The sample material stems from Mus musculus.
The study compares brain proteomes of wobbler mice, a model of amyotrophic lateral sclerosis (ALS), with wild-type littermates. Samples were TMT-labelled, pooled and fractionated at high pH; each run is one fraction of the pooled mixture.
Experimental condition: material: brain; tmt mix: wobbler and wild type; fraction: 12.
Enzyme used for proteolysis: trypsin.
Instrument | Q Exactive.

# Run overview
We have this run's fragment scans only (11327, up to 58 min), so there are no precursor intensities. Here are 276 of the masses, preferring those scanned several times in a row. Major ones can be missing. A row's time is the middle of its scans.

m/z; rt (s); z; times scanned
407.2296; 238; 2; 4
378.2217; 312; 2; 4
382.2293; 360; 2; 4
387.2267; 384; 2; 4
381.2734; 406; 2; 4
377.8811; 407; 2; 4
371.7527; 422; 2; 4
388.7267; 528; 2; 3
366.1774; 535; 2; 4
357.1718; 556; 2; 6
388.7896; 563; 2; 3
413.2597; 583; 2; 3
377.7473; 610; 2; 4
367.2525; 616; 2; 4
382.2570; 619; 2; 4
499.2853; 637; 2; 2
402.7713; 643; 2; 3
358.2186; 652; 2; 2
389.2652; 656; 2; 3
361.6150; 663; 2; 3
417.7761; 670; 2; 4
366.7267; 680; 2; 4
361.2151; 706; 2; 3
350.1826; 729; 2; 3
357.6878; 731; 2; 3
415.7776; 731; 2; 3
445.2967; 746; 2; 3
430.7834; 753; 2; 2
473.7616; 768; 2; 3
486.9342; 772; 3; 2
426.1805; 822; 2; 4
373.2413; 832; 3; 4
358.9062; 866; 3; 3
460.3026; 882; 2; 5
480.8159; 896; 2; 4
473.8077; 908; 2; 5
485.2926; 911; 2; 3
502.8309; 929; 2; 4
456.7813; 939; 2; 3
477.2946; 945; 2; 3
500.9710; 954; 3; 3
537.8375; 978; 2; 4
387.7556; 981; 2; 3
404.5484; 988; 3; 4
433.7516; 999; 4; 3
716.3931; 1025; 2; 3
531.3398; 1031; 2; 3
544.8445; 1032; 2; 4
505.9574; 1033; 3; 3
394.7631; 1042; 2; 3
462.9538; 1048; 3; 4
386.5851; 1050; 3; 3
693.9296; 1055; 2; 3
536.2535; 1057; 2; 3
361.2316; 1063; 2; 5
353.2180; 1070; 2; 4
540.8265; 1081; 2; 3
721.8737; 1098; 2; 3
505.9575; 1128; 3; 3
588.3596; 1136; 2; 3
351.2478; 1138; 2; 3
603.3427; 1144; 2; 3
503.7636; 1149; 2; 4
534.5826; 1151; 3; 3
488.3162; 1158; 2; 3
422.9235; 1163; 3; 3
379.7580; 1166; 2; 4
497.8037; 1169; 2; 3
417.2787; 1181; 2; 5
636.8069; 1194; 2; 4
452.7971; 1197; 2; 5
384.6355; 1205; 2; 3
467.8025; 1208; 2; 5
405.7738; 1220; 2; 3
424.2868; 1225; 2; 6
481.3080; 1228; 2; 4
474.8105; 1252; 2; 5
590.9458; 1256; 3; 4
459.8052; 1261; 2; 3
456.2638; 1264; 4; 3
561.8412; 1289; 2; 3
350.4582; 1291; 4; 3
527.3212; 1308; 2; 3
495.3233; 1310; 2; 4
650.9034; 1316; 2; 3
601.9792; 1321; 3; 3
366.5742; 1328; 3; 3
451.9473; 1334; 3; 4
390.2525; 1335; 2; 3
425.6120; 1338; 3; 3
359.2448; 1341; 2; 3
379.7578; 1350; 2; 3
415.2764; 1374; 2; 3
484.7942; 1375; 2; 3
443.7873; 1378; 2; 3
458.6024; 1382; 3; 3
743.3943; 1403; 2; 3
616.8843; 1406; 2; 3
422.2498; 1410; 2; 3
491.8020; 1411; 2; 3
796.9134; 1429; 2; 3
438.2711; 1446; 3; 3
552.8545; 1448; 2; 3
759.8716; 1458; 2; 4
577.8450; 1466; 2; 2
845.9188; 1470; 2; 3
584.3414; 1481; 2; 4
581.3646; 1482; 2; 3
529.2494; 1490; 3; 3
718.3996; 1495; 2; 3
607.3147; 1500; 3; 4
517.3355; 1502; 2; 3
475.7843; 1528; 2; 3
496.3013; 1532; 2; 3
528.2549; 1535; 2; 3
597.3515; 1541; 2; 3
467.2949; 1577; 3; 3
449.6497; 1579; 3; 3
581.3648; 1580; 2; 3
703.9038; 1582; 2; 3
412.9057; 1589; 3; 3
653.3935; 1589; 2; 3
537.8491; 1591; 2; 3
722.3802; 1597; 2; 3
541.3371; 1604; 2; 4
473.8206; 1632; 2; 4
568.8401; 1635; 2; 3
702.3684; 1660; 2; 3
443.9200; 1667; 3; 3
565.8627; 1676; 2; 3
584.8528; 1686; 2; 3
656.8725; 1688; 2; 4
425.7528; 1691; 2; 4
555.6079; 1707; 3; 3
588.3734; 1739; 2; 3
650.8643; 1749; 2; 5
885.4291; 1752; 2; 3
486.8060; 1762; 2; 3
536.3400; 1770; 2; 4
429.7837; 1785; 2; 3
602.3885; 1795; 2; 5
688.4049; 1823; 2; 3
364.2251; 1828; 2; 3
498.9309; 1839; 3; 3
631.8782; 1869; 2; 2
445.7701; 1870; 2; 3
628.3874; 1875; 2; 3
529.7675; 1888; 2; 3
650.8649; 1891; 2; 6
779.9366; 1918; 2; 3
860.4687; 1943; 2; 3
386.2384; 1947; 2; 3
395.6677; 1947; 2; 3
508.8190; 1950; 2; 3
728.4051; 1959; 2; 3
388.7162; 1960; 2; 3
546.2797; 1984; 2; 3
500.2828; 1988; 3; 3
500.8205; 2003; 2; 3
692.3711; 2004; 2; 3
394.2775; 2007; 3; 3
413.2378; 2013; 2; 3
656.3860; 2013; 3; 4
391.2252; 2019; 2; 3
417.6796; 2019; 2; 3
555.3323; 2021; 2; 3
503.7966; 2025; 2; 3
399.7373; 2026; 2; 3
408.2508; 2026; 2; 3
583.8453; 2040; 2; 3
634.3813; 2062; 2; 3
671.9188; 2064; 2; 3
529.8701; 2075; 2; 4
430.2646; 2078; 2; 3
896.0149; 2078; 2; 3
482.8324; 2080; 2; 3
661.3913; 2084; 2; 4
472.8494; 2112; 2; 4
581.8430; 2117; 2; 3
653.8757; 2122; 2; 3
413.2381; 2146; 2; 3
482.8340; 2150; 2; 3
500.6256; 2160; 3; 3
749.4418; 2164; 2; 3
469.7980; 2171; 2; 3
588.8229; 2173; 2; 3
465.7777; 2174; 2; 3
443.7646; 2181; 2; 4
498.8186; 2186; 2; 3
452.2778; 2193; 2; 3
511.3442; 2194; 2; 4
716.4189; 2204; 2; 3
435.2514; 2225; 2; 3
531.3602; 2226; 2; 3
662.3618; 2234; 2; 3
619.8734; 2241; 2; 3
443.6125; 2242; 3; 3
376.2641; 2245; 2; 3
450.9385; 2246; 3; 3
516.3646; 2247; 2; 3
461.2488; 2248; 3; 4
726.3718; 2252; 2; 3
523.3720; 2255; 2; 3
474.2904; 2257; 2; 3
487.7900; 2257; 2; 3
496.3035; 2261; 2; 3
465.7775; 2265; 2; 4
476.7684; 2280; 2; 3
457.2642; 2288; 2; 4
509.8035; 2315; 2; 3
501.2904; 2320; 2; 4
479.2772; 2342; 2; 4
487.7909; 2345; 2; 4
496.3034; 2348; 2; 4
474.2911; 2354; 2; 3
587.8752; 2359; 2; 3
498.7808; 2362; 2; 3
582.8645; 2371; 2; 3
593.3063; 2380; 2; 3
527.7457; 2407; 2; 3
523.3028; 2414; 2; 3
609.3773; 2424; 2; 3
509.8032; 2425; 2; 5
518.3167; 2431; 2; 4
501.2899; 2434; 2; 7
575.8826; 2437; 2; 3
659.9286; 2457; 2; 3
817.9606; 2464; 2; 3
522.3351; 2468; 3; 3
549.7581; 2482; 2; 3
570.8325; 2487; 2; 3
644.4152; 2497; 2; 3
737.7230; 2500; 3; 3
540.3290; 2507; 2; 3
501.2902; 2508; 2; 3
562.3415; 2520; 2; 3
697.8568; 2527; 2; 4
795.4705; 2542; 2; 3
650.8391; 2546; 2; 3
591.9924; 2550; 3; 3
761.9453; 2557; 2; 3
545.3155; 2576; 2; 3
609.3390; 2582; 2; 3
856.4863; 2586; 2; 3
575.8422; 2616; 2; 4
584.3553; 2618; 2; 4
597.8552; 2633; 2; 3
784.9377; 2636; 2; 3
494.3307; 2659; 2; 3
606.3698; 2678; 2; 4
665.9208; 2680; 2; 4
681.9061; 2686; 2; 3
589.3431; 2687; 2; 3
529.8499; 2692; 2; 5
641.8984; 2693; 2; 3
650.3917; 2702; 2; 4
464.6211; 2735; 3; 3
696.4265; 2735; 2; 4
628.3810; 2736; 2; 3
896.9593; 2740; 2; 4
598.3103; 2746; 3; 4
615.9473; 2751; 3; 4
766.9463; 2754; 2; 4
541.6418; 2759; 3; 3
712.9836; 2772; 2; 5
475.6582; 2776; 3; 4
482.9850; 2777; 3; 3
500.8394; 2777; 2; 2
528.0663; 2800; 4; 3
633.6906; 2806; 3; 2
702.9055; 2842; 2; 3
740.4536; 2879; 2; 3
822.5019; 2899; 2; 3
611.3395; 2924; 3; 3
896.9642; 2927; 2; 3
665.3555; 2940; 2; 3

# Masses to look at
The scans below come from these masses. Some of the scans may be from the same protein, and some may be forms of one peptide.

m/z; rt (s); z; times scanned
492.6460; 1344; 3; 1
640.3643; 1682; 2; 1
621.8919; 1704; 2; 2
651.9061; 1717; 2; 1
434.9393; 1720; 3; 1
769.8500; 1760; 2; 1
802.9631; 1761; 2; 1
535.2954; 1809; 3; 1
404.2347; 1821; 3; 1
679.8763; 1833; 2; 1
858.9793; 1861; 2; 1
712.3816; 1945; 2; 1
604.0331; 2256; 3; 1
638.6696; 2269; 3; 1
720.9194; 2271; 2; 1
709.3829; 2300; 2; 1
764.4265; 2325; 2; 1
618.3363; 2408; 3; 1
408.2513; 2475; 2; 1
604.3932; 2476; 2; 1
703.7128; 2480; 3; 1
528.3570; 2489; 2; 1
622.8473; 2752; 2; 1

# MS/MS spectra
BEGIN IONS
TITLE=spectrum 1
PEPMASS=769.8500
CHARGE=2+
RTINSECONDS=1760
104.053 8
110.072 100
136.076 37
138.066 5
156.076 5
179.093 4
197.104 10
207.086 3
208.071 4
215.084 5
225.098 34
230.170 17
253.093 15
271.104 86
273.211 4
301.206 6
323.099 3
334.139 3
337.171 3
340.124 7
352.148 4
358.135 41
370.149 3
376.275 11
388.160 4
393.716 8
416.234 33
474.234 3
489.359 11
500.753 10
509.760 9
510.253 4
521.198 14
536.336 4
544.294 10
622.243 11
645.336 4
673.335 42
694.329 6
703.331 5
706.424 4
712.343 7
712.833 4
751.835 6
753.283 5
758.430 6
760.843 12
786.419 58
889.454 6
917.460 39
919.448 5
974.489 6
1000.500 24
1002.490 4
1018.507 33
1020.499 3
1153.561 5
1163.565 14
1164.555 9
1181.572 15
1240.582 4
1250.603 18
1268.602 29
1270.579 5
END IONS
Hits:
1. (+229.16)-ADQELMTYSHD (prob. 99%)
From: Guanine nucleotide-binding protein G(I)/G(S)/G(T) subunit beta-1 (Gnb1, P62874)
Peak annotations: 104.053 (imm M), 110.072 (imm H), 136.076 (imm Y), 197.104 (internal SH-CO), 207.086 (internal SH-H2O), 225.098 (internal SH), 230.170 (intact tag), 253.093 (y2-H2O), 271.104 (y2), 273.211 (a1), 301.206 (b1), 334.139 (internal TYS-H2O), 340.124 (y3-H2O), 352.148 (internal TYS), 358.135 (y3), 370.149 (internal YSH-H2O), 388.160 (internal YSH), 416.234 (b2), 521.198 (y4), 544.294 (b3), 622.243 (y5), 645.336 (a4), 673.335 (b4), 694.329 (b10-H2O++), 703.331 (b10++), 753.283 (y6), 760.843 (p-H2O++), 786.419 (b5), 917.460 (b6), 1000.500 (b7-H2O), 1018.507 (b7), 1163.565 (b8-H2O), 1181.572 (b8), 1250.603 (b9-H2O), 1268.602 (b9)

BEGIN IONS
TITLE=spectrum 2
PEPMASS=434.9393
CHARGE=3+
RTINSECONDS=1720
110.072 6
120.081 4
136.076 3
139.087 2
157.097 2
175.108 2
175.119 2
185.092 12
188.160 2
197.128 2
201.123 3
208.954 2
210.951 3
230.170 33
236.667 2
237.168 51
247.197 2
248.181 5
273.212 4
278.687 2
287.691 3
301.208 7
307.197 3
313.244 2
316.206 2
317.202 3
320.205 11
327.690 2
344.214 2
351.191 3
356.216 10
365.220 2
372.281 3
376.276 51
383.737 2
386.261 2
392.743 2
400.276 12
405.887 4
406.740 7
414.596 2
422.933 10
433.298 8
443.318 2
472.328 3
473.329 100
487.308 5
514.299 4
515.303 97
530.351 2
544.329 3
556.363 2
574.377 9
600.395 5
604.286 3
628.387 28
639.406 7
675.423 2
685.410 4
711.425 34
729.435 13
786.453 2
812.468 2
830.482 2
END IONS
Hits:
1. (+229.16)-AVDITTPK(+229.16) (prob. 99%)
From: PC4 and SFRS1-interacting protein (Psip1, Q99JF8)
Peak annotations: 230.170 (intact tag), 237.168 (y2++), 273.212 (a1), 278.687 (y3-H2O++), 287.691 (y3++), 301.208 (b1), 372.281 (a2), 376.276 (y1), 400.276 (b2), 473.329 (y2), 487.308 (a3), 515.303 (b3), 556.363 (y3-H2O), 574.377 (y3), 600.395 (a4), 628.387 (b4), 675.423 (y4), 711.425 (b5-H2O), 729.435 (b5), 812.468 (b6-H2O), 830.482 (b6)

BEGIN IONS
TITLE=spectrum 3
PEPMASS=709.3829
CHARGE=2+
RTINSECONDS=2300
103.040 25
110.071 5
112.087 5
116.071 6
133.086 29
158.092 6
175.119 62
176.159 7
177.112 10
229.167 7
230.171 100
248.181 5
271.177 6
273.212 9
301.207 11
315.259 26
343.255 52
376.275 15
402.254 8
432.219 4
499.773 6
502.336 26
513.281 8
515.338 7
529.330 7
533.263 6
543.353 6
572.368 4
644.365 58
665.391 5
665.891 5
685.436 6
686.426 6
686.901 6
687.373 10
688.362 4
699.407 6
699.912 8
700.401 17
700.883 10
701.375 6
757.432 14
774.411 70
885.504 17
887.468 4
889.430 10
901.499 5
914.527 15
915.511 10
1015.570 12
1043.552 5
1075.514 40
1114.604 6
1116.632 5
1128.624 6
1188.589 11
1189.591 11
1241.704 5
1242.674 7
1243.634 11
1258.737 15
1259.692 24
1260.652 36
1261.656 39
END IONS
Hits:
1. (+229.16)-IWDLQTGAER (prob. 99%)
From: Coronin-7 (Coro7, Q9D2V7)
Peak annotations: 112.087 (imm R-NH3), 158.092 (y1-NH3), 175.119 (y1), 230.171 (intact tag), 315.259 (a1), 343.255 (b1), 432.219 (y4), 529.330 (b2), 533.263 (y5), 644.365 (b3), 700.883 (p-NH3++), 757.432 (b4), 774.411 (y7), 885.504 (b5), 889.430 (y8), 1015.570 (a7), 1043.552 (b7), 1075.514 (y9), 1114.604 (b8), 1243.634 (b9)

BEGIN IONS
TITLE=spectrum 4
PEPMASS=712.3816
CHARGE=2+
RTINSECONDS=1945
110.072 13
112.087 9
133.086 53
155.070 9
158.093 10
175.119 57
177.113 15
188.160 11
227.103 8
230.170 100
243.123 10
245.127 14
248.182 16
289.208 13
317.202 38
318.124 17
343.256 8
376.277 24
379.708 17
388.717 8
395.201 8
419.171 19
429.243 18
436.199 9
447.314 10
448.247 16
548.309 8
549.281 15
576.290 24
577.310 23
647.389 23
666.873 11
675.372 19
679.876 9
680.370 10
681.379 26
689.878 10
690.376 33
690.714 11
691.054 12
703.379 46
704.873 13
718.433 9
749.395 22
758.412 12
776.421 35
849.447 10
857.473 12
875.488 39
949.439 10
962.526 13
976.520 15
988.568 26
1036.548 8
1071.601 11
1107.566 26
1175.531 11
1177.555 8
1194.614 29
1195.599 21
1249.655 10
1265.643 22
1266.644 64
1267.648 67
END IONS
Hits:
1. (+229.16)-SMQVTVLTC(+57.02)R (prob. 99%)
From: Proteasome assembly chaperone 1 (Psmg1, Q9JK23)
Peak annotations: 112.087 (imm R-NH3), 158.093 (y1-NH3), 175.119 (y1), 230.170 (intact tag), 289.208 (a1), 317.202 (b1), 318.124 (y2-NH3), 419.171 (y3-NH3), 436.199 (y3), 448.247 (b2), 548.309 (a3), 549.281 (y4), 576.290 (b3), 675.372 (b4), 703.379 (p-H2O++), 749.395 (y6), 758.412 (b5-H2O), 776.421 (b5), 857.473 (b6-H2O), 875.488 (b6), 976.520 (y8), 988.568 (b7), 1071.601 (b8-H2O), 1107.566 (y9), 1249.655 (b9)

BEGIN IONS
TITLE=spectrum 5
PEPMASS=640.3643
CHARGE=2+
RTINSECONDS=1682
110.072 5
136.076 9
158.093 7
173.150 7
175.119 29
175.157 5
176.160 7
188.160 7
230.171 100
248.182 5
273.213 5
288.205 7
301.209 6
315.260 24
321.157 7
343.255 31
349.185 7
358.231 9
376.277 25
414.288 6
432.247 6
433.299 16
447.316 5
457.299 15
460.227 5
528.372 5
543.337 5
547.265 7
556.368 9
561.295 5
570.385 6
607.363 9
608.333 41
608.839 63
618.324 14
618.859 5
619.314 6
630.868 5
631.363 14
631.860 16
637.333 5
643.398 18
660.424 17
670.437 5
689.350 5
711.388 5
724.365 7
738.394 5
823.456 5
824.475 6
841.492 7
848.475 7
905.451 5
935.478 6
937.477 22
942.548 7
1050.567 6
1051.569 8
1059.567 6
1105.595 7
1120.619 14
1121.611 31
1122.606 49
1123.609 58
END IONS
Hits:
1. (+229.16)-INVSPTTYR (prob. 99%)
From: Guanylate cyclase soluble subunit alpha-1 (Gucy1a1, Q9ERL9)
Peak annotations: 136.076 (imm Y), 158.093 (y1-NH3), 175.119 (y1), 230.171 (intact tag), 315.260 (a1), 321.157 (y2-NH3), 343.255 (b1), 457.299 (b2), 528.372 (a3), 556.368 (b3), 631.363 (p-H2O++), 631.860 (p-H2O++ isotope), 637.333 (y5), 643.398 (b4), 724.365 (y6), 824.475 (b6-NH3), 937.477 (y8), 942.548 (b7)

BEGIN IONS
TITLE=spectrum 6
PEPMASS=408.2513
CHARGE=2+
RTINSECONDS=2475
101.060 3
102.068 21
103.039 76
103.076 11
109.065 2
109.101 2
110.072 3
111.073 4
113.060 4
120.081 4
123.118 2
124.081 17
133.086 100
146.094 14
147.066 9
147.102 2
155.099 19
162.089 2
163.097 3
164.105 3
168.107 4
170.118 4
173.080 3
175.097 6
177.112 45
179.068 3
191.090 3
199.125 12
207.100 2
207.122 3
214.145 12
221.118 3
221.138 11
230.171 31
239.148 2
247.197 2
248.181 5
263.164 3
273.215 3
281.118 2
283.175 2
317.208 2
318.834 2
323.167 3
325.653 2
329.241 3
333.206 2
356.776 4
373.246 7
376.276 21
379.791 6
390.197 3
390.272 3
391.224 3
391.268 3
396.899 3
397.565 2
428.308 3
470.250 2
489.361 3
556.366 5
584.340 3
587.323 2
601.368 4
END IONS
Hits: no confident match

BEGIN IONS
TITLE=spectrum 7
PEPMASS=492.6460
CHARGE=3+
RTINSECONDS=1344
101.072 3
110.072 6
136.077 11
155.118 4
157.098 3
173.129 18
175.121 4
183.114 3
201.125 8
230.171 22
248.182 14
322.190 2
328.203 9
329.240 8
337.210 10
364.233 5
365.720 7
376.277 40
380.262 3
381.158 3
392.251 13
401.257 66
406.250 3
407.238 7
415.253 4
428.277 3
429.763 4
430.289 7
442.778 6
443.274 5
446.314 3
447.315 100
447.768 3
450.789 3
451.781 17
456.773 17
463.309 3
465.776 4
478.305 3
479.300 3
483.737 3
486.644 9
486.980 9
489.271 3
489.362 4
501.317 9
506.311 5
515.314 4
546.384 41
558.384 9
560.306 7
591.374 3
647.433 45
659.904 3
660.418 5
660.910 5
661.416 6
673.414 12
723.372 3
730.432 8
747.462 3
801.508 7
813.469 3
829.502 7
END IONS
Hits:
1. VTK(+229.16)DGVTVAK(+229.16) (prob. 99%)
From: 60 kDa heat shock protein, mitochondrial (Hspd1, P63038)
Peak annotations: 157.098 (internal GV), 173.129 (a2), 183.114 (b2-H2O), 201.125 (b2), 230.171 (intact tag), 328.203 (b4-H2O++), 337.210 (b4++), 365.720 (b5++), 376.277 (y1), 406.250 (b6-H2O++), 415.253 (b6++), 430.289 (y2-NH3), 447.315 (y2), 456.773 (b7-H2O++), 465.776 (b7++), 486.644 (p-H2O+++), 486.980 (p-H2O+++ isotope), 506.311 (b8-H2O++), 515.314 (b8++), 546.384 (y3), 558.384 (b3), 647.433 (y4), 673.414 (b4), 730.432 (b5), 801.508 (a6), 829.502 (b6)

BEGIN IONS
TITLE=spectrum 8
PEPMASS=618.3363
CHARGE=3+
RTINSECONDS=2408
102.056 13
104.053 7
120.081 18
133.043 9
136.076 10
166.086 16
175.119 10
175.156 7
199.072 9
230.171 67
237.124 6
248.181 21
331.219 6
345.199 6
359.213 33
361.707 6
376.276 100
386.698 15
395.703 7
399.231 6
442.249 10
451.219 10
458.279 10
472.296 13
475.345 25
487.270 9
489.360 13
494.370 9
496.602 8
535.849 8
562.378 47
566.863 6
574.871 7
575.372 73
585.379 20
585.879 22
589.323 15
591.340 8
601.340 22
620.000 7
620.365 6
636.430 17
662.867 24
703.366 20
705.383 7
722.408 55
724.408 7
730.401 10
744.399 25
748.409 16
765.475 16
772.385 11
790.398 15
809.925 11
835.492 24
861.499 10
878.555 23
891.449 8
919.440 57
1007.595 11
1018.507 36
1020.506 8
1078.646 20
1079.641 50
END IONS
Hits:
1. (+229.16)-DLMNSEVIC(+57.02)SVK(+229.16) (prob. 99%)
From: Sorbin and SH3 domain-containing protein 2 (Sorbs2, Q3UTJ2)
Peak annotations: 102.056 (imm E), 104.053 (imm M), 133.043 (imm C(cam)), 230.171 (intact tag), 345.199 (b1), 361.707 (y4++), 376.276 (y1), 458.279 (b2), 475.345 (y2), 562.378 (y3), 589.323 (b3), 703.366 (b4), 705.383 (y4-NH3), 722.408 (y4), 772.385 (b5-H2O), 790.398 (b5), 835.492 (y5), 891.449 (a6), 919.440 (b6), 1018.507 (b7)

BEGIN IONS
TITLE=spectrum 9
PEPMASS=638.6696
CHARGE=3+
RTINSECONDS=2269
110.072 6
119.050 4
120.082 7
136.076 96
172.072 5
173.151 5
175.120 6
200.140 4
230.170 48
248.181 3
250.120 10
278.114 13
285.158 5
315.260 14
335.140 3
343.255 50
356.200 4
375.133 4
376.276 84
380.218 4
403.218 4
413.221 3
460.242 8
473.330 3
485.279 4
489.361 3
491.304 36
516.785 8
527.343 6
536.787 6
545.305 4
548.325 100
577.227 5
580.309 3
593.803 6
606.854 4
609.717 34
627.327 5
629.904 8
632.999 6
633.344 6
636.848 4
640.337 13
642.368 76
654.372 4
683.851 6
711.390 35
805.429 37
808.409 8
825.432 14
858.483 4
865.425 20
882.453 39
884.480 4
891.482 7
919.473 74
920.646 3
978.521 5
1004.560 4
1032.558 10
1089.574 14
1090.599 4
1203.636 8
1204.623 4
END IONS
Hits:
1. (+229.16)-IPSDYNLGNYGDK(+229.16) (prob. 99%)
From: Leucine-rich repeat-containing protein 7 (Lrrc7, Q80TE7)
Peak annotations: 136.076 (imm Y), 172.072 (internal GN), 230.170 (intact tag), 250.120 (internal YN-CO), 278.114 (internal YN), 285.158 (internal NLG), 315.260 (a1), 343.255 (b1), 356.200 (y4++), 376.276 (y1), 413.221 (y5++), 491.304 (y2), 527.343 (b3), 548.325 (y3), 577.227 (internal PSDYN), 632.999 (p-NH3+++), 642.368 (b4), 711.390 (y4), 805.429 (b5), 808.409 (y5-NH3), 825.432 (y5), 865.425 (y6-NH3), 882.453 (y6), 891.482 (a6), 919.473 (b6), 1004.560 (a7), 1032.558 (b7), 1089.574 (b8)

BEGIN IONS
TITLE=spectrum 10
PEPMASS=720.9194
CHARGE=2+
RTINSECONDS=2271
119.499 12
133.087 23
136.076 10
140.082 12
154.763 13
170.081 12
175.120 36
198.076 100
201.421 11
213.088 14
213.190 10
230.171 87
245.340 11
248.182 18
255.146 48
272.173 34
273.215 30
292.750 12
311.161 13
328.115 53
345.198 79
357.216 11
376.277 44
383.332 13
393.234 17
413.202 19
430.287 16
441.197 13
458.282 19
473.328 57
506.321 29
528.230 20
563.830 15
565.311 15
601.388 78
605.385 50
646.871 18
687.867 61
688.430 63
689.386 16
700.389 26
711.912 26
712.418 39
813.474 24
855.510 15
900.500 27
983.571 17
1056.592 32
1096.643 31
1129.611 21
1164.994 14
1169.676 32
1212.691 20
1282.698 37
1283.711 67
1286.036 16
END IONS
Hits:
1. (+229.16)-DIQNLSVGLPR (prob. 99%)
From: Cyclin-dependent kinase-like 5 (Cdkl5, Q3UTQ8)
Peak annotations: 175.120 (y1), 230.171 (intact tag), 255.146 (y2-NH3), 272.173 (y2), 345.198 (b1), 357.216 (internal LSVG), 430.287 (a2), 458.282 (b2), 700.389 (b4), 711.912 (p-H2O++), 712.418 (p-NH3++), 813.474 (b5), 855.510 (y8), 900.500 (b6), 983.571 (y9), 1056.592 (b8), 1096.643 (y10), 1169.676 (b9)

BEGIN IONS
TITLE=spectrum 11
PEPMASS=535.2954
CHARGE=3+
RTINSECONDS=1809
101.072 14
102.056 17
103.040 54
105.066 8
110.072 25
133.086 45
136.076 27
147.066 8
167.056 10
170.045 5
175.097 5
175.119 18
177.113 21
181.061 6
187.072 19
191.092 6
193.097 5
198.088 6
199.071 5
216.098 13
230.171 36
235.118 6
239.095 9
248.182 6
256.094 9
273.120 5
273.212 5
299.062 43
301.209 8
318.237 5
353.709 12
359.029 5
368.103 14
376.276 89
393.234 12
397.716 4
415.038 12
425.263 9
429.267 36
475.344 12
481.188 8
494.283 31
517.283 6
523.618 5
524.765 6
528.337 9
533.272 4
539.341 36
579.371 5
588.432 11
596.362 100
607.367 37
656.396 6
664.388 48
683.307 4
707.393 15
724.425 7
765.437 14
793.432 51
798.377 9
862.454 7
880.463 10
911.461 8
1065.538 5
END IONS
Hits:
1. (+229.16)-YTLGESQGYK(+229.16) (prob. 99%)
From: Leukotriene A-4 hydrolase (Lta4h, P24527)
Peak annotations: 101.072 (imm Q), 102.056 (imm E), 136.076 (imm Y), 187.072 (internal GE), 198.088 (internal SQ-H2O), 216.098 (internal SQ), 230.171 (intact tag), 273.120 (internal SQG), 376.276 (y1), 393.234 (b1), 397.716 (y5-NH3++), 494.283 (b2), 539.341 (y2), 579.371 (a3), 596.362 (y3), 607.367 (b3), 664.388 (b4), 707.393 (y4-NH3), 724.425 (y4), 765.437 (a5), 793.432 (b5), 862.454 (b6-H2O), 880.463 (b6), 1065.538 (b8)
Likely co-fragmented peptide: (+229.16)-AQVQLDSDHLEEDIHR (4+), giving 175.119 (y1), 425.263 (y3), 429.267 (b2), 528.337 (b3), 656.396 (b4), 798.377 (y6), 911.461 (y7)

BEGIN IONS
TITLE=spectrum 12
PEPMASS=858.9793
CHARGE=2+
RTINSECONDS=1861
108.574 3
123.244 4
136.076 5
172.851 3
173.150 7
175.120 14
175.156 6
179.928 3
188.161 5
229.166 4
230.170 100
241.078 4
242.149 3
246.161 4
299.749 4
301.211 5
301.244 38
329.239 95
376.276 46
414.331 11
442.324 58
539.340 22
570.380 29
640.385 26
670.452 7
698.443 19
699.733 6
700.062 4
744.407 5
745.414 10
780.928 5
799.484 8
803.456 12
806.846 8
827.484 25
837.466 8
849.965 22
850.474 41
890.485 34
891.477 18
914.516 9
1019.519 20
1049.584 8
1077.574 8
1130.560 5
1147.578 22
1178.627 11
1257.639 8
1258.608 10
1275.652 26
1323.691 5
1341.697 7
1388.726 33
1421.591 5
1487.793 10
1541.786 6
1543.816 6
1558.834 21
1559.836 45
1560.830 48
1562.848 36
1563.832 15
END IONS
Hits:
1. (+229.16)-VIQQESYTYK(+229.16) (prob. 99%)
From: Eukaryotic translation initiation factor 3 subunit E (Eif3e, P60229)
Peak annotations: 136.076 (imm Y), 230.170 (intact tag), 242.149 (internal IQ), 301.244 (a1), 329.239 (b1), 376.276 (y1), 414.331 (a2), 442.324 (b2), 539.340 (y2), 570.380 (b3), 640.385 (y3), 698.443 (b4), 799.484 (a5), 803.456 (y4), 827.484 (b5), 850.474 (p-NH3++), 890.485 (y5), 914.516 (b6), 1019.519 (y6), 1049.584 (a7), 1077.574 (b7), 1130.560 (y7-NH3), 1147.578 (y7), 1178.627 (b8), 1257.639 (y8-H2O), 1258.608 (y8-NH3), 1275.652 (y8), 1323.691 (b9-H2O), 1341.697 (b9), 1388.726 (y9)

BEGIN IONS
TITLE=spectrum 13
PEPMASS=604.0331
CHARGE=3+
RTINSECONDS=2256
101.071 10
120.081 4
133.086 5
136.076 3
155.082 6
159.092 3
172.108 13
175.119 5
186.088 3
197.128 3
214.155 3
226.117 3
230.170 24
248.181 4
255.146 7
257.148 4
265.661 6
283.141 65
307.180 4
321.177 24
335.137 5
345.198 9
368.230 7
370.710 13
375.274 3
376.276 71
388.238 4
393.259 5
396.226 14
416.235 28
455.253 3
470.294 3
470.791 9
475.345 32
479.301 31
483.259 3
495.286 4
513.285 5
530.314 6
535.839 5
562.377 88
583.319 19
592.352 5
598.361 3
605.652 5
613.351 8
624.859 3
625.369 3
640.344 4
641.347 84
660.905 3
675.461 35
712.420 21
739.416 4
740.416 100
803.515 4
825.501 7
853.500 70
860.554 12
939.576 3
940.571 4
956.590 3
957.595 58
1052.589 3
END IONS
Hits:
1. (+229.16)-DAPQVLPGQLSVK(+229.16) (prob. 99%)
From: Regulating synaptic membrane exocytosis protein 1 (Rims1, Q99NE5)
Peak annotations: 101.071 (imm Q), 155.082 (internal PG), 186.088 (internal GQ), 226.117 (internal PQ), 230.170 (intact tag), 283.141 (internal PGQ), 345.198 (b1), 376.276 (y1), 388.238 (a2), 393.259 (y5-H2O++), 396.226 (internal APQV), 416.235 (b2), 470.294 (y7-H2O++), 470.791 (y7-NH3++), 475.345 (y2), 479.301 (y7++), 483.259 (internal PGQLS), 513.285 (b3), 535.839 (y8++), 562.377 (y3), 598.361 (p-NH3+++), 613.351 (a4), 641.347 (b4), 675.461 (y4), 712.420 (a5), 740.416 (b5), 803.515 (y5), 825.501 (a6), 853.500 (b6), 939.576 (y7-H2O), 940.571 (y7-NH3), 957.595 (y7)

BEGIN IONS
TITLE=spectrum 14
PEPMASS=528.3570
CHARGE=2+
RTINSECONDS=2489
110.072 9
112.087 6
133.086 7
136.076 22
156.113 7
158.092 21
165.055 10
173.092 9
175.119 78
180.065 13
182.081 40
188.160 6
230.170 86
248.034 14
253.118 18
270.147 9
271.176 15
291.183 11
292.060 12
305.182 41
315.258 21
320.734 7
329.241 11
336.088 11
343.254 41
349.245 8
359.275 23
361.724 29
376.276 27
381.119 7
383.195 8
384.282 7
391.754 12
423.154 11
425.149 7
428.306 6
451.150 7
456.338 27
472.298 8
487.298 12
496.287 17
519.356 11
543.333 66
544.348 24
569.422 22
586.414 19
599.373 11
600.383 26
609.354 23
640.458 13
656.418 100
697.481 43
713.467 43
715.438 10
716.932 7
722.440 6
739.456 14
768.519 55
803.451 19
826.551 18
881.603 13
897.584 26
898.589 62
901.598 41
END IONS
Hits:
1. (+229.16)-LILAGALR (prob. 99%)
From: Phosphatidylinositol-3,5-bisphosphate 3-phosphatase MTMR2 (Mtmr2, Q9Z2D1)
Peak annotations: 112.087 (imm R-NH3), 158.092 (y1-NH3), 175.119 (y1), 230.170 (intact tag), 271.176 (y2-NH3), 315.258 (a1), 343.254 (b1), 456.338 (b2), 487.298 (y5), 519.356 (p-H2O++), 569.422 (b3), 600.383 (y6), 640.458 (b4), 697.481 (b5), 713.467 (y7), 768.519 (b6), 881.603 (b7)

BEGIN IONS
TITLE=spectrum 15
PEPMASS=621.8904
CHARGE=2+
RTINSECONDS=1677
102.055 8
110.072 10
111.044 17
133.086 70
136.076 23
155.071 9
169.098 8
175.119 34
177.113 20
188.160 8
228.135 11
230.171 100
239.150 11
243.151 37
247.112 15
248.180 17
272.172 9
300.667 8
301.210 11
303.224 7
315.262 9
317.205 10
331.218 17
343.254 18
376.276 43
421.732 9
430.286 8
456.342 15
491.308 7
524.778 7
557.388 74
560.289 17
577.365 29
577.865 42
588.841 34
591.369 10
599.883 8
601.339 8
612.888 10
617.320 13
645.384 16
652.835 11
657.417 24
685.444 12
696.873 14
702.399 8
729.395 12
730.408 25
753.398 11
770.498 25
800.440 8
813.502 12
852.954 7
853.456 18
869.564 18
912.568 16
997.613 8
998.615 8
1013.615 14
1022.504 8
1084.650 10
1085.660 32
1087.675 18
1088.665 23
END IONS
Hits:
1. (+229.16)-TVQVIVQAR (prob. 99%)
From: Autophagy-related protein 13 (Atg13, Q91YI1)
Peak annotations: 175.119 (y1), 230.171 (intact tag), 303.224 (a1), 331.218 (b1), 430.286 (b2), 612.888 (p-H2O++), 657.417 (b4), 685.444 (y6), 770.498 (b5), 813.502 (y7), 869.564 (b6), 912.568 (y8), 997.613 (b7), 998.615 (b7 isotope)

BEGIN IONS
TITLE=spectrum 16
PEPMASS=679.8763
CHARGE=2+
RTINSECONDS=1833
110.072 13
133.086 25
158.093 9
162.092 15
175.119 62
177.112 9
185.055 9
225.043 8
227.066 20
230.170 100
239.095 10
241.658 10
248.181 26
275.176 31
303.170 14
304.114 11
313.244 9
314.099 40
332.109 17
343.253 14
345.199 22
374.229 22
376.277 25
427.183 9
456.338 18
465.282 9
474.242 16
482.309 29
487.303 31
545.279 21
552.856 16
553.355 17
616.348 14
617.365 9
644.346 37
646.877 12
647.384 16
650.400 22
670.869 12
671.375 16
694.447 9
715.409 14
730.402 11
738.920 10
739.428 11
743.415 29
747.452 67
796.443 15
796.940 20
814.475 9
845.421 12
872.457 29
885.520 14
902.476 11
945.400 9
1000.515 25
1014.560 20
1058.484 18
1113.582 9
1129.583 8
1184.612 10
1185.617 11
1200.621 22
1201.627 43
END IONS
Hits:
1. (+229.16)-DEAVVEQIAR (prob. 99%)
From: Myb-binding protein 1A (Mybbp1a, Q7TPV4)
Peak annotations: 158.093 (y1-NH3), 175.119 (y1), 230.170 (intact tag), 345.199 (b1), 474.242 (b2), 487.303 (y4), 545.279 (b3), 616.348 (y5), 644.346 (b4), 670.869 (p-H2O++), 671.375 (p-NH3++), 715.409 (y6), 743.415 (b5), 814.475 (y7), 872.457 (b6), 885.520 (y8), 1000.515 (b7), 1014.560 (y9)

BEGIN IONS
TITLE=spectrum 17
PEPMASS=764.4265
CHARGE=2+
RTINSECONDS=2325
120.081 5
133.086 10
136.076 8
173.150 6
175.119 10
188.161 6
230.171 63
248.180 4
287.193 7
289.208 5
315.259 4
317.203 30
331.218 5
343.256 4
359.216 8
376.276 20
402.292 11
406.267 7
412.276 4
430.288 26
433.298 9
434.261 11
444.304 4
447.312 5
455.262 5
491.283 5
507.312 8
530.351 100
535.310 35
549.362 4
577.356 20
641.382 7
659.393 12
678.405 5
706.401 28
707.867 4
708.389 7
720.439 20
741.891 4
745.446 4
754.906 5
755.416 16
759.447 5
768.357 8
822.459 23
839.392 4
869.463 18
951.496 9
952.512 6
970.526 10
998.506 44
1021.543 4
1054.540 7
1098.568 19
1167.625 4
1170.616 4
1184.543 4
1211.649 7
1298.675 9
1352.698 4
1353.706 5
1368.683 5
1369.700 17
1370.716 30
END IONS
Hits:
1. (+229.16)-SIFEYEPGK(+229.16) (prob. 99%)
From: Sorbin and SH3 domain-containing protein 2 (Sorbs2, Q3UTJ2)
Peak annotations: 120.081 (imm F), 136.076 (imm Y), 230.171 (intact tag), 289.208 (a1), 317.203 (b1), 376.276 (y1), 402.292 (a2), 412.276 (b2-H2O), 430.288 (b2), 433.298 (y2), 530.351 (y3), 549.362 (a3), 577.356 (b3), 641.382 (y4-H2O), 659.393 (y4), 678.405 (a4), 706.401 (b4), 755.416 (p-H2O++), 822.459 (y5), 869.463 (b5), 951.496 (y6), 998.506 (b6), 1098.568 (y7), 1211.649 (y8)

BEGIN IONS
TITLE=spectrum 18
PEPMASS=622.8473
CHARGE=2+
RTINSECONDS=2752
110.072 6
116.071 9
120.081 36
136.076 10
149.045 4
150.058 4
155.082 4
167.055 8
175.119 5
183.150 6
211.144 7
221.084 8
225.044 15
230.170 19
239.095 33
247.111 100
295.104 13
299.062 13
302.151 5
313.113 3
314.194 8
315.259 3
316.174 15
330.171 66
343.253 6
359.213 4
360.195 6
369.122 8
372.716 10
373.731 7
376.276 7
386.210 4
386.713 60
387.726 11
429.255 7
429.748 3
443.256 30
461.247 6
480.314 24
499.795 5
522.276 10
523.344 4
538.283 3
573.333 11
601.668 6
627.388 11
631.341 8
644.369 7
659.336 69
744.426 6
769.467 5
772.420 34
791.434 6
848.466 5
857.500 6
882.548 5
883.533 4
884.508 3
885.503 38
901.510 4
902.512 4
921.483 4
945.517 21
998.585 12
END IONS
Hits:
1. (+229.16)-EYHILLPM (prob. 99%)
From: Membrane-associated phosphatidylinositol transfer protein 1 (Pitpnm1, O35954)
Peak annotations: 110.072 (imm H), 136.076 (imm Y), 150.058 (y1), 183.150 (internal LP-CO), 211.144 (internal LP), 230.170 (intact tag), 247.111 (y2), 359.213 (b1), 360.195 (y3), 386.713 (b4++), 443.256 (b5++), 499.795 (b6++), 522.276 (b2), 631.341 (a3), 659.336 (b3), 744.426 (a4), 772.420 (b4), 885.503 (b5), 998.585 (b6)

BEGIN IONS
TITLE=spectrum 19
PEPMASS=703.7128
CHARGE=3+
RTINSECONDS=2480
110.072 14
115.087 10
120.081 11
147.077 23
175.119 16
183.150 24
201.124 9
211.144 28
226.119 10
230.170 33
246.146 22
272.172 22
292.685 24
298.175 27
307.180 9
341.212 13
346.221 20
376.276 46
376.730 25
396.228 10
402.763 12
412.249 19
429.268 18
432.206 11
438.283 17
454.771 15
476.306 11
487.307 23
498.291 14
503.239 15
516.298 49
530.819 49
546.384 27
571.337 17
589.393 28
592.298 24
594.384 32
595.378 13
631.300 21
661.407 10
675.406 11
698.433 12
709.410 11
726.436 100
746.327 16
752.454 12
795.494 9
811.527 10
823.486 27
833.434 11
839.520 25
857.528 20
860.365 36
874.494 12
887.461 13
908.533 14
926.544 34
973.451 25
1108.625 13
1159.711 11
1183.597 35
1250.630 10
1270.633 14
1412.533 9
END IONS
Hits:
1. (+229.16)-QASPLISPLLNDQAC(+57.02)PR (prob. 99%)
From: FERM, ARHGEF and pleckstrin domain-containing protein 1 (Farp1, F8VPU2)
Peak annotations: 175.119 (y1), 230.170 (intact tag), 272.172 (y2), 298.175 (internal SPL), 429.268 (b2), 432.206 (y3), 498.291 (b3-H2O), 503.239 (y4), 516.298 (b3), 592.298 (y10++), 631.300 (y5), 709.410 (b5-NH3), 726.436 (b5), 746.327 (y6), 811.527 (a6), 839.520 (b6), 860.365 (y7), 908.533 (b7-H2O), 926.544 (b7), 973.451 (y8), 1183.597 (y10), 1270.633 (y11)

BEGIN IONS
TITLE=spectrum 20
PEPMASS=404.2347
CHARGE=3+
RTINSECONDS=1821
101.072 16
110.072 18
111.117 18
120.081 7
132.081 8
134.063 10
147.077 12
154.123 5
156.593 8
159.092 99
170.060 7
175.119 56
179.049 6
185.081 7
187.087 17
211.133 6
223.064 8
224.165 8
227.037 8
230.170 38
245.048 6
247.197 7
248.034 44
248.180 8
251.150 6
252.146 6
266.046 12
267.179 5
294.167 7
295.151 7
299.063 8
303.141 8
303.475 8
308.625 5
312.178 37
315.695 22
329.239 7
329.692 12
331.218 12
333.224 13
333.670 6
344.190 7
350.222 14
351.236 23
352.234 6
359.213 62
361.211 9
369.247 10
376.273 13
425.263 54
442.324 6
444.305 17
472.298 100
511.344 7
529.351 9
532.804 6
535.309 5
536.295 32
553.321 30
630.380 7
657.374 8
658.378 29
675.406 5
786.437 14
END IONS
Hits:
1. (+229.16)-ELWQIHR (prob. 99%)
From: Ribosomal protein S6 kinase delta-1 (Rps6kc1, Q8BLK9)
Peak annotations: 101.072 (imm Q), 110.072 (imm H), 156.593 (y2++), 159.092 (imm W), 175.119 (y1), 230.170 (intact tag), 251.150 (internal IH), 294.167 (y2-H2O), 295.151 (y2-NH3), 312.178 (y2), 331.218 (a1), 359.213 (b1), 425.263 (y3), 444.305 (a2), 472.298 (b2), 535.309 (y4-H2O), 536.295 (y4-NH3), 553.321 (y4), 630.380 (a3), 658.378 (b3), 786.437 (b4)

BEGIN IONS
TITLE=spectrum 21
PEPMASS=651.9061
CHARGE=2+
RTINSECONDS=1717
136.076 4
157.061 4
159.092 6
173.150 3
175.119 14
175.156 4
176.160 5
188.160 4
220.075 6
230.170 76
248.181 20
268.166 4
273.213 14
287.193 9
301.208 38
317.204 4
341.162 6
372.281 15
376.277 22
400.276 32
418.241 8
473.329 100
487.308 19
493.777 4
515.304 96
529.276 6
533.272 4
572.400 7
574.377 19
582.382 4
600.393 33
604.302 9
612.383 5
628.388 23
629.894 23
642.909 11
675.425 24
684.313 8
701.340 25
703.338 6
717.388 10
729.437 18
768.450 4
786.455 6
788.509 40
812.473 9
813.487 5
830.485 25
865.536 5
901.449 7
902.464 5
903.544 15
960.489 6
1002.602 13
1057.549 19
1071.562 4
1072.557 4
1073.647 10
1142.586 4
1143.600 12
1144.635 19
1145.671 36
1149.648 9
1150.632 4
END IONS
Same neutral mass as scan 2, at another charge and at about the same time. The peaks in common include that scan's b3, b4, b5, b6, y1, y2, y3 and y4.
Hits:
1. (+229.16)-AVDITTPK(+229.16) (prob. 99%)
From: PC4 and SFRS1-interacting protein (Psip1, Q99JF8)
Peak annotations: 230.170 (intact tag), 273.213 (a1), 301.208 (b1), 372.281 (a2), 376.277 (y1), 400.276 (b2), 473.329 (y2), 487.308 (a3), 515.304 (b3), 574.377 (y3), 600.393 (a4), 628.388 (b4), 675.425 (y4), 729.437 (b5), 788.509 (y5), 812.473 (b6-H2O), 830.485 (b6), 903.544 (y6), 1002.602 (y7)

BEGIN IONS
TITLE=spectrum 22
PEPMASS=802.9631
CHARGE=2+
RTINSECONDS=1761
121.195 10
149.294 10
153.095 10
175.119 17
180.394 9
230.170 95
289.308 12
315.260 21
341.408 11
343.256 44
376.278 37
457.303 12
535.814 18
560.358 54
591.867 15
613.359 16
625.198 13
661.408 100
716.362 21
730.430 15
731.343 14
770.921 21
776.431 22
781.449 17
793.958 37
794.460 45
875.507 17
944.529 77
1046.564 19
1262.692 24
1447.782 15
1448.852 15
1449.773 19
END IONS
Hits:
1. (+229.16)-LNSSVVDTPSK(+229.16) (prob. 99%)
From: ubiquitinyl hydrolase 1 (Usp31, E9Q6Y8)
Peak annotations: 230.170 (intact tag), 315.260 (a1), 343.256 (b1), 376.278 (y1), 457.303 (b2), 560.358 (y3), 613.359 (b4-H2O), 661.408 (y4), 730.430 (b5), 776.431 (y5), 793.958 (p-H2O++), 794.460 (p-NH3++), 875.507 (y6), 944.529 (b7), 1262.692 (y10)

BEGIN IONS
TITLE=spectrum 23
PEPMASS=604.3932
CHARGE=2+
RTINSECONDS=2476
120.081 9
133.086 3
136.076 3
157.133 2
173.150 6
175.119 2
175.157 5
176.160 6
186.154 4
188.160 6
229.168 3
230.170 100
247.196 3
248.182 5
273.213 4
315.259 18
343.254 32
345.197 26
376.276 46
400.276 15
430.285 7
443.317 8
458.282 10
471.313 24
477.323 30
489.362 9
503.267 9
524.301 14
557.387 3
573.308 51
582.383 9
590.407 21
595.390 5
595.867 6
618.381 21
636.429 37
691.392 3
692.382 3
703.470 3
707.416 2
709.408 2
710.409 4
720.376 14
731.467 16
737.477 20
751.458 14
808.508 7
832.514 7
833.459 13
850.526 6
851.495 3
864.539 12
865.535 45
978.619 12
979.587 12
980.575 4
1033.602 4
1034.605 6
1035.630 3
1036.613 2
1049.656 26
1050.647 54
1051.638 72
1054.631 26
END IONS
Hits:
1. (+229.16)-LGAFITK(+229.16) (prob. 99%)
From: Regulating synaptic membrane exocytosis protein 1 (Rims1, Q99NE5)
Peak annotations: 120.081 (imm F), 230.170 (intact tag), 315.259 (a1), 343.254 (b1), 376.276 (y1), 400.276 (b2), 443.317 (a3), 471.313 (b3), 477.323 (y2), 590.407 (y3), 595.390 (p-H2O++), 618.381 (b4), 703.470 (a5), 731.467 (b5), 737.477 (y4), 808.508 (y5), 832.514 (b6), 865.535 (y6)

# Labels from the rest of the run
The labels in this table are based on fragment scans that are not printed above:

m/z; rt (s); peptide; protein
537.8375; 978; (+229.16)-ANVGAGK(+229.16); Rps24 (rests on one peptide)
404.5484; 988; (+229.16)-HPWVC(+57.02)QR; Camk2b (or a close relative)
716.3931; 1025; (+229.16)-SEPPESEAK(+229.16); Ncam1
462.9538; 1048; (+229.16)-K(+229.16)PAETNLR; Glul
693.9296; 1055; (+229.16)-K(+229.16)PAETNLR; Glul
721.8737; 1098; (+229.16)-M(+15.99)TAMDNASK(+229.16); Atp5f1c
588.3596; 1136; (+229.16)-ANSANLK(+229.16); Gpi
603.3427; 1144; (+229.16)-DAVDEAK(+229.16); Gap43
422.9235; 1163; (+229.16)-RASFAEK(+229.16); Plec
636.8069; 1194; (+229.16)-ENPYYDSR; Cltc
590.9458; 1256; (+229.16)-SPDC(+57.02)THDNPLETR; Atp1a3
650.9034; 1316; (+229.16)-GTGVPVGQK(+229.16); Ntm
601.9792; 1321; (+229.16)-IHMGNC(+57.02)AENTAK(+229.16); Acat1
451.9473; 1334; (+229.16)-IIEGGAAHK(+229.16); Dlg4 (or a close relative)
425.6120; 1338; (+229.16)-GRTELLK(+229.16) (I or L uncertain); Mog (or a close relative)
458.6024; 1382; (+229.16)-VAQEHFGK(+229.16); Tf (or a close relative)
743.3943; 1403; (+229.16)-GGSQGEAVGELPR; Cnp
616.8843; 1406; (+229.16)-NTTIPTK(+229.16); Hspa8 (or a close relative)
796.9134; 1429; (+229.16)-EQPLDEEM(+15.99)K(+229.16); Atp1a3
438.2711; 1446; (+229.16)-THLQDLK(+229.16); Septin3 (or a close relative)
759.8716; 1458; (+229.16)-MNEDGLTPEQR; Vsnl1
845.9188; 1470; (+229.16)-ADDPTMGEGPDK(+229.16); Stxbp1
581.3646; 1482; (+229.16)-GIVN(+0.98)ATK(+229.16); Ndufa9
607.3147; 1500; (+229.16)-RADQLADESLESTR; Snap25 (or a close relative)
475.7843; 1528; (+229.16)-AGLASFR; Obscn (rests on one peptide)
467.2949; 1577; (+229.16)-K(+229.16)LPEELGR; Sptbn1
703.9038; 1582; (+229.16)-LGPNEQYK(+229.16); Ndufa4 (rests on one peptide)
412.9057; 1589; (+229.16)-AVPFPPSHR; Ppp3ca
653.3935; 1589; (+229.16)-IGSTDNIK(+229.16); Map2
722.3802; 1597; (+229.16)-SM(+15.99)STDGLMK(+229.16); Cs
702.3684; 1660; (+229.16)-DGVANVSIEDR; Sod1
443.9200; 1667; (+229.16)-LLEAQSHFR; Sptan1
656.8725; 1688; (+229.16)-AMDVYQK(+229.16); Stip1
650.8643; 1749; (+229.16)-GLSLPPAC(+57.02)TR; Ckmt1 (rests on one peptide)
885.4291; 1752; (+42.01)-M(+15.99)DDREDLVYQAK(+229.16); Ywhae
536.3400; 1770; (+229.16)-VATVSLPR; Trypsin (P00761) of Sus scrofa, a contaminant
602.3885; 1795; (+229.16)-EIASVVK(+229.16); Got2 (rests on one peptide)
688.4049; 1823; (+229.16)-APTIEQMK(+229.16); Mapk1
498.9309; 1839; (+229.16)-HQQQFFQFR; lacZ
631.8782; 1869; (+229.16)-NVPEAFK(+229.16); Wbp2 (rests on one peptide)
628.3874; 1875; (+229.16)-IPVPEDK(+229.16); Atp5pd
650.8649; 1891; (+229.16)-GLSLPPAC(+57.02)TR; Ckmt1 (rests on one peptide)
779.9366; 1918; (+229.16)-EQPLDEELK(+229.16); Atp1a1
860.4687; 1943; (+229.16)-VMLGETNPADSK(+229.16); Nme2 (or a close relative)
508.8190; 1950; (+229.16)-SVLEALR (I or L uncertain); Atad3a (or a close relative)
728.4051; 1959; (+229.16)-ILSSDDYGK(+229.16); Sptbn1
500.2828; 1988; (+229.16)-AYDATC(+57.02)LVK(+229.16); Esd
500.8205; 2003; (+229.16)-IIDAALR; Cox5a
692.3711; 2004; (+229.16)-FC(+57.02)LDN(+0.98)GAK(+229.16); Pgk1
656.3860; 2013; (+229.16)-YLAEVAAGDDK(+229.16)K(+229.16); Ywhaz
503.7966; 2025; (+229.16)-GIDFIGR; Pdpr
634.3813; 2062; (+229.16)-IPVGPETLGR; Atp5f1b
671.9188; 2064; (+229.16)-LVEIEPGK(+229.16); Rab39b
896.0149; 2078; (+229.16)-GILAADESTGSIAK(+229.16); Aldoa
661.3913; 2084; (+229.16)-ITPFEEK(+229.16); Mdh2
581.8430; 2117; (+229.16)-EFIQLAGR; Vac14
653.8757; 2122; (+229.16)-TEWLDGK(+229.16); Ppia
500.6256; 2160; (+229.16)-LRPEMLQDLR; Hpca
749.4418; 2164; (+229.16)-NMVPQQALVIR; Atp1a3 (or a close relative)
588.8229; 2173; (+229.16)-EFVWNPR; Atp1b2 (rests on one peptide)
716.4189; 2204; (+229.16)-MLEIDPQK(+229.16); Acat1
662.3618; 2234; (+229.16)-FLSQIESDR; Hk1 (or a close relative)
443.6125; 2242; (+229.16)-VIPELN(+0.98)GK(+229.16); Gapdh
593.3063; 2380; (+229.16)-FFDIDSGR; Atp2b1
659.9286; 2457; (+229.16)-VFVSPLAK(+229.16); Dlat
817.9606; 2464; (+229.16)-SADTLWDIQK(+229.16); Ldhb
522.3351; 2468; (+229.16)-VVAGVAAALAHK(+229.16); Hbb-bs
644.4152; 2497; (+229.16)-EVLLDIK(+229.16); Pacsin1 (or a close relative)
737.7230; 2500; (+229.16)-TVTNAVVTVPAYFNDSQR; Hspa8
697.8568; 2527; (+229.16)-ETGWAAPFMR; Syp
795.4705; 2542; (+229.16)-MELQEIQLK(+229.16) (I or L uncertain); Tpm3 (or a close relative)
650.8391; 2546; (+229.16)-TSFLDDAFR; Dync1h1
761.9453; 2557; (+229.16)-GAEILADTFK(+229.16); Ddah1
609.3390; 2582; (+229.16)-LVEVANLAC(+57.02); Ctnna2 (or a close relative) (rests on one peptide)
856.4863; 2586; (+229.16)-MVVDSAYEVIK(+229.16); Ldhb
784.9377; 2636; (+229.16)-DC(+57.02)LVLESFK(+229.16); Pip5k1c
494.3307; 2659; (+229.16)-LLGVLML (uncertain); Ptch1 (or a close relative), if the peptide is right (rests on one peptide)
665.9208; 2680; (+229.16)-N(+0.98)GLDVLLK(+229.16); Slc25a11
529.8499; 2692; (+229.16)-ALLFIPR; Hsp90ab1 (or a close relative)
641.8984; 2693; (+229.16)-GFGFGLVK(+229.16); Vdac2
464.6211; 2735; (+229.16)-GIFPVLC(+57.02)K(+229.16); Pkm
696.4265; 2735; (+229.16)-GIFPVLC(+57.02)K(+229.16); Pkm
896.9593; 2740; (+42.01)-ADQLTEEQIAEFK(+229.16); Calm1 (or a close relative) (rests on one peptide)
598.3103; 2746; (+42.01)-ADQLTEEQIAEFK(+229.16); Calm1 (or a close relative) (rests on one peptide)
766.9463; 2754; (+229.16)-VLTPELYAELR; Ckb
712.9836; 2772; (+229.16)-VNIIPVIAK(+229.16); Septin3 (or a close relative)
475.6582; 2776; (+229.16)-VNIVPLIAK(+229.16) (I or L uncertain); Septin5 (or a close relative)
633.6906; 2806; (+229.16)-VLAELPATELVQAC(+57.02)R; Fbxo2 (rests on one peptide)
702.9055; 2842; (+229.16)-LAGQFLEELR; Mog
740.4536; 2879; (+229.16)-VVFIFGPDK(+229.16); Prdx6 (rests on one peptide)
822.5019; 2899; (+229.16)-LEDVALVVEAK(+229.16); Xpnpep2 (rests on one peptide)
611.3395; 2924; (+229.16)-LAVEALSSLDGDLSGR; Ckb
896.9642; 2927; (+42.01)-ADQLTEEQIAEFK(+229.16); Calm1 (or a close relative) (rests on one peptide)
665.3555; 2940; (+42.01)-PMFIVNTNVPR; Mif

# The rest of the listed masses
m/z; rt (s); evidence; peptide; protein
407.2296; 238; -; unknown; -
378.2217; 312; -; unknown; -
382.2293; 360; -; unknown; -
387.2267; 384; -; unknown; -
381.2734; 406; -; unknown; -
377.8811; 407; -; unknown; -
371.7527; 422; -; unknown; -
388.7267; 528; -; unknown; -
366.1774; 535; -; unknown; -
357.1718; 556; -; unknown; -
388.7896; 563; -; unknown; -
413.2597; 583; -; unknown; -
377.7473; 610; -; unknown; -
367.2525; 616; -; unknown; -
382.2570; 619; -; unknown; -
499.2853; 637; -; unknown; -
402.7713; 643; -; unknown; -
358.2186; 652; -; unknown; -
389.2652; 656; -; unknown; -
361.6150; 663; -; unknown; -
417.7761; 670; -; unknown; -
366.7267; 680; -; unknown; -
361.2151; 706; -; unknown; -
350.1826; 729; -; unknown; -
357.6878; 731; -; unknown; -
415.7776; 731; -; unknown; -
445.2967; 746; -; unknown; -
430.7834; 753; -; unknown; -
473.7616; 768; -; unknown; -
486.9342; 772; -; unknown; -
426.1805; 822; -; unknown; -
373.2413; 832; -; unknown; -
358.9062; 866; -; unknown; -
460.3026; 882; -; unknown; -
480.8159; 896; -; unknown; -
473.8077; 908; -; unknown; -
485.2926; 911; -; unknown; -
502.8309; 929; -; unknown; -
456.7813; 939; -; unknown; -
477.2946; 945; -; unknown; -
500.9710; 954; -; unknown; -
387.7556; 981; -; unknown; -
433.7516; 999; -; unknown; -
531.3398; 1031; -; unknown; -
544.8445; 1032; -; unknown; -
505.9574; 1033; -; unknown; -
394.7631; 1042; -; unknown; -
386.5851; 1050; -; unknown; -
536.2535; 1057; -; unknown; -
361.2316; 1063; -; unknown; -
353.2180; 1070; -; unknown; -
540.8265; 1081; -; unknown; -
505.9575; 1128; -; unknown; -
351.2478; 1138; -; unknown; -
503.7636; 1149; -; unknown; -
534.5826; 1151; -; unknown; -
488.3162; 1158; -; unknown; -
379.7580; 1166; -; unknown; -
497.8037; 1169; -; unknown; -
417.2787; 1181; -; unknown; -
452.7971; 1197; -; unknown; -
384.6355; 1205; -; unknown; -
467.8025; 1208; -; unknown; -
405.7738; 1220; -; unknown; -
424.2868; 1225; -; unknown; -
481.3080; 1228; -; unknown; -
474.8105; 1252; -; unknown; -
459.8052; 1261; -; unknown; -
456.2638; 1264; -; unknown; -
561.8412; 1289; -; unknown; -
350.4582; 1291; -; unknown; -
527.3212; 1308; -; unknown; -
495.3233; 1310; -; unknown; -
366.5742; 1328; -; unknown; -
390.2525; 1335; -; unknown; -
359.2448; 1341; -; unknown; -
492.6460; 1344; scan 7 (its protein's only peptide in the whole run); VTK(+229.16)DGVTVAK(+229.16); Hspd1 (rests on one peptide)
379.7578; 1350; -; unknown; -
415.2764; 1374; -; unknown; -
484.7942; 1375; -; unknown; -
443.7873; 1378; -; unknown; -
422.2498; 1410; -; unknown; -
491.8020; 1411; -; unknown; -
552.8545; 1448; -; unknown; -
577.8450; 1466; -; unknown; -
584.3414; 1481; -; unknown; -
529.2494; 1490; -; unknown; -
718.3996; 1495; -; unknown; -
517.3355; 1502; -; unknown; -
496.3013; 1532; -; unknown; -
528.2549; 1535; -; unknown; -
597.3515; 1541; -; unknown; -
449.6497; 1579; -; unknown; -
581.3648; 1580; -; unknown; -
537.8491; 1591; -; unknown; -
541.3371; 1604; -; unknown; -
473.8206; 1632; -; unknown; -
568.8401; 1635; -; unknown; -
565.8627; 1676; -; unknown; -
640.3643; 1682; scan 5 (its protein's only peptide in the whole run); (+229.16)-INVSPTTYR; Gucy1a1 (rests on one peptide)
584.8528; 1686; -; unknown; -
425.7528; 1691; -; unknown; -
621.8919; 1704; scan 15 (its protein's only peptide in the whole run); (+229.16)-TVQVIVQAR; Atg13 (rests on one peptide)
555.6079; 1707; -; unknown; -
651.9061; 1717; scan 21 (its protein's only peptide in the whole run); (+229.16)-AVDITTPK(+229.16); Psip1 (rests on one peptide)
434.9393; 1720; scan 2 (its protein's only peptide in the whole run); (+229.16)-AVDITTPK(+229.16); Psip1 (rests on one peptide)
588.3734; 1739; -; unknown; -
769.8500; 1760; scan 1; (+229.16)-ADQELMTYSHD; Gnb1
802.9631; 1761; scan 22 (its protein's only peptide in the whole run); (+229.16)-LNSSVVDTPSK(+229.16); Usp31 (rests on one peptide)
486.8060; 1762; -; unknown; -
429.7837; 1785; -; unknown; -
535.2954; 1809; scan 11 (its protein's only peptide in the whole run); (+229.16)-YTLGESQGYK(+229.16); Lta4h (rests on one peptide)
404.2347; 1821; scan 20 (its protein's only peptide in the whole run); (+229.16)-ELWQIHR; Rps6kc1 (rests on one peptide)
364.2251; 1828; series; likely a PEG-type polymer or detergent, one of a series with steps of C2H4O; -
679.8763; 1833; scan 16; (+229.16)-DEAVVEQIAR; Mybbp1a
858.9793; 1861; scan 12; (+229.16)-VIQQESYTYK(+229.16); Eif3e
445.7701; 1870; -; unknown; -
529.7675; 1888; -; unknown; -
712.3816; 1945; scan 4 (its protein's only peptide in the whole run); (+229.16)-SMQVTVLTC(+57.02)R; Psmg1 (rests on one peptide)
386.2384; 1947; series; likely a PEG-type polymer or detergent, one of a series with steps of C2H4O; -
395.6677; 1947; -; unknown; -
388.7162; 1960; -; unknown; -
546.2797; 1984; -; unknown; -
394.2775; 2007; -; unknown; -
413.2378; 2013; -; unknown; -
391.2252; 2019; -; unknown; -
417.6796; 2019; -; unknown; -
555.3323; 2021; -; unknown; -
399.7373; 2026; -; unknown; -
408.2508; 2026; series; likely a PEG-type polymer or detergent, one of a series with steps of C2H4O; -
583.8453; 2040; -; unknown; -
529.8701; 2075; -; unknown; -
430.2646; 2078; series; likely a PEG-type polymer or detergent, one of a series with steps of C2H4O; -
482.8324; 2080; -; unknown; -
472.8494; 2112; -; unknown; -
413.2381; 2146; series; likely a PEG-type polymer or detergent, one of a series with steps of C2H4O; -
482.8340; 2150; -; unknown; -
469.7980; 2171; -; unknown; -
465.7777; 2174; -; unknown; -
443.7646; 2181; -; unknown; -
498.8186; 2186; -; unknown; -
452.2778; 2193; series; likely a PEG-type polymer or detergent, one of a series with steps of C2H4O; -
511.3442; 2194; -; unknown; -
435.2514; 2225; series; likely a PEG-type polymer or detergent, one of a series with steps of C2H4O; -
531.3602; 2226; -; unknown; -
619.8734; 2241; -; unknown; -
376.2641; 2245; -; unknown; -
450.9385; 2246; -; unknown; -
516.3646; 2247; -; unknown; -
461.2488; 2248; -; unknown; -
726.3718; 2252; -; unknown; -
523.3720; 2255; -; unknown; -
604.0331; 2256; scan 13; (+229.16)-DAPQVLPGQLSVK(+229.16); Rims1
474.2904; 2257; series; likely a PEG-type polymer or detergent, one of a series with steps of C2H4O; -
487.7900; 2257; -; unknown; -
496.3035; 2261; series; likely a PEG-type polymer or detergent, one of a series with steps of C2H4O; -
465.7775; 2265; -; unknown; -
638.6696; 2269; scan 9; (+229.16)-IPSDYNLGNYGDK(+229.16); Lrrc7
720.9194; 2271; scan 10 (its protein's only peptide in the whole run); (+229.16)-DIQNLSVGLPR; Cdkl5 (rests on one peptide)
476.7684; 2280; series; likely a PEG-type polymer or detergent, one of a series with steps of C2H4O; -
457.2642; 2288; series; likely a PEG-type polymer or detergent, one of a series with steps of C2H4O; -
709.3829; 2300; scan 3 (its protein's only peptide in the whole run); (+229.16)-IWDLQTGAER; Coro7 (rests on one peptide)
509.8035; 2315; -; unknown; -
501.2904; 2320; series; likely a PEG-type polymer or detergent, one of a series with steps of C2H4O; -
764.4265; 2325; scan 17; (+229.16)-SIFEYEPGK(+229.16); Sorbs2
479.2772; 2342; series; likely a PEG-type polymer or detergent, one of a series with steps of C2H4O; -
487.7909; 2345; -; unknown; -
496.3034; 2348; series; likely a PEG-type polymer or detergent, one of a series with steps of C2H4O; -
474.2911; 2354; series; likely a PEG-type polymer or detergent, one of a series with steps of C2H4O; -
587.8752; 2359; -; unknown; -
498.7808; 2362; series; likely a PEG-type polymer or detergent, one of a series with steps of C2H4O; -
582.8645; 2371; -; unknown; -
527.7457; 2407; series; likely a PEG-type polymer or detergent, one of a series with steps of C2H4O; -
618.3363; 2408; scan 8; (+229.16)-DLMNSEVIC(+57.02)SVK(+229.16); Sorbs2
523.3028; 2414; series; likely a PEG-type polymer or detergent, one of a series with steps of C2H4O; -
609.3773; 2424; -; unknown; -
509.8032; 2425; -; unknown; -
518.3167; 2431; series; likely a PEG-type polymer or detergent, one of a series with steps of C2H4O; -
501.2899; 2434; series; likely a PEG-type polymer or detergent, one of a series with steps of C2H4O; -
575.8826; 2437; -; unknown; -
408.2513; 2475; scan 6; unknown; -
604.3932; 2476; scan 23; (+229.16)-LGAFITK(+229.16); Rims1
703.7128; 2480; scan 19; (+229.16)-QASPLISPLLNDQAC(+57.02)PR; Farp1
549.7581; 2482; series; likely a PEG-type polymer or detergent, one of a series with steps of C2H4O; -
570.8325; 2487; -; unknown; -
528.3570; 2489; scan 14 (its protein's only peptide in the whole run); (+229.16)-LILAGALR; Mtmr2 (rests on one peptide)
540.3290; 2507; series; likely a PEG-type polymer or detergent, one of a series with steps of C2H4O; -
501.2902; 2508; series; likely a PEG-type polymer or detergent, one of a series with steps of C2H4O; -
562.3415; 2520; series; likely a PEG-type polymer or detergent, one of a series with steps of C2H4O; -
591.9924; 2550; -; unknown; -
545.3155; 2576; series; likely a PEG-type polymer or detergent, one of a series with steps of C2H4O; -
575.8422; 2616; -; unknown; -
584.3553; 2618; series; likely a PEG-type polymer or detergent, one of a series with steps of C2H4O; -
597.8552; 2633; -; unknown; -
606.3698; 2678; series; likely a PEG-type polymer or detergent, one of a series with steps of C2H4O; -
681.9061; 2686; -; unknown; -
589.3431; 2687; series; likely a PEG-type polymer or detergent, one of a series with steps of C2H4O; -
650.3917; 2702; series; likely a PEG-type polymer or detergent, one of a series with steps of C2H4O; -
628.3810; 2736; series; likely a PEG-type polymer or detergent, one of a series with steps of C2H4O; -
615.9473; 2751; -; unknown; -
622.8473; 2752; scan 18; (+229.16)-EYHILLPM; Pitpnm1
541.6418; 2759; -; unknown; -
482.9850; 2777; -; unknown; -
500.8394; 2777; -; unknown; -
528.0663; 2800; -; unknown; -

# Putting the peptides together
- Scans 8 and 17: 2 peptides of Sorbin and SH3 domain-containing protein 2 (Sorbs2, Q3UTJ2). These scans cover residues 291-299 and 543-554 of its 1180 residues.
- Scans 13 and 23: 2 peptides of Regulating synaptic membrane exocytosis protein 1 (Rims1, Q99NE5). These scans cover residues 466-472 and 572-584 of its 1463 residues.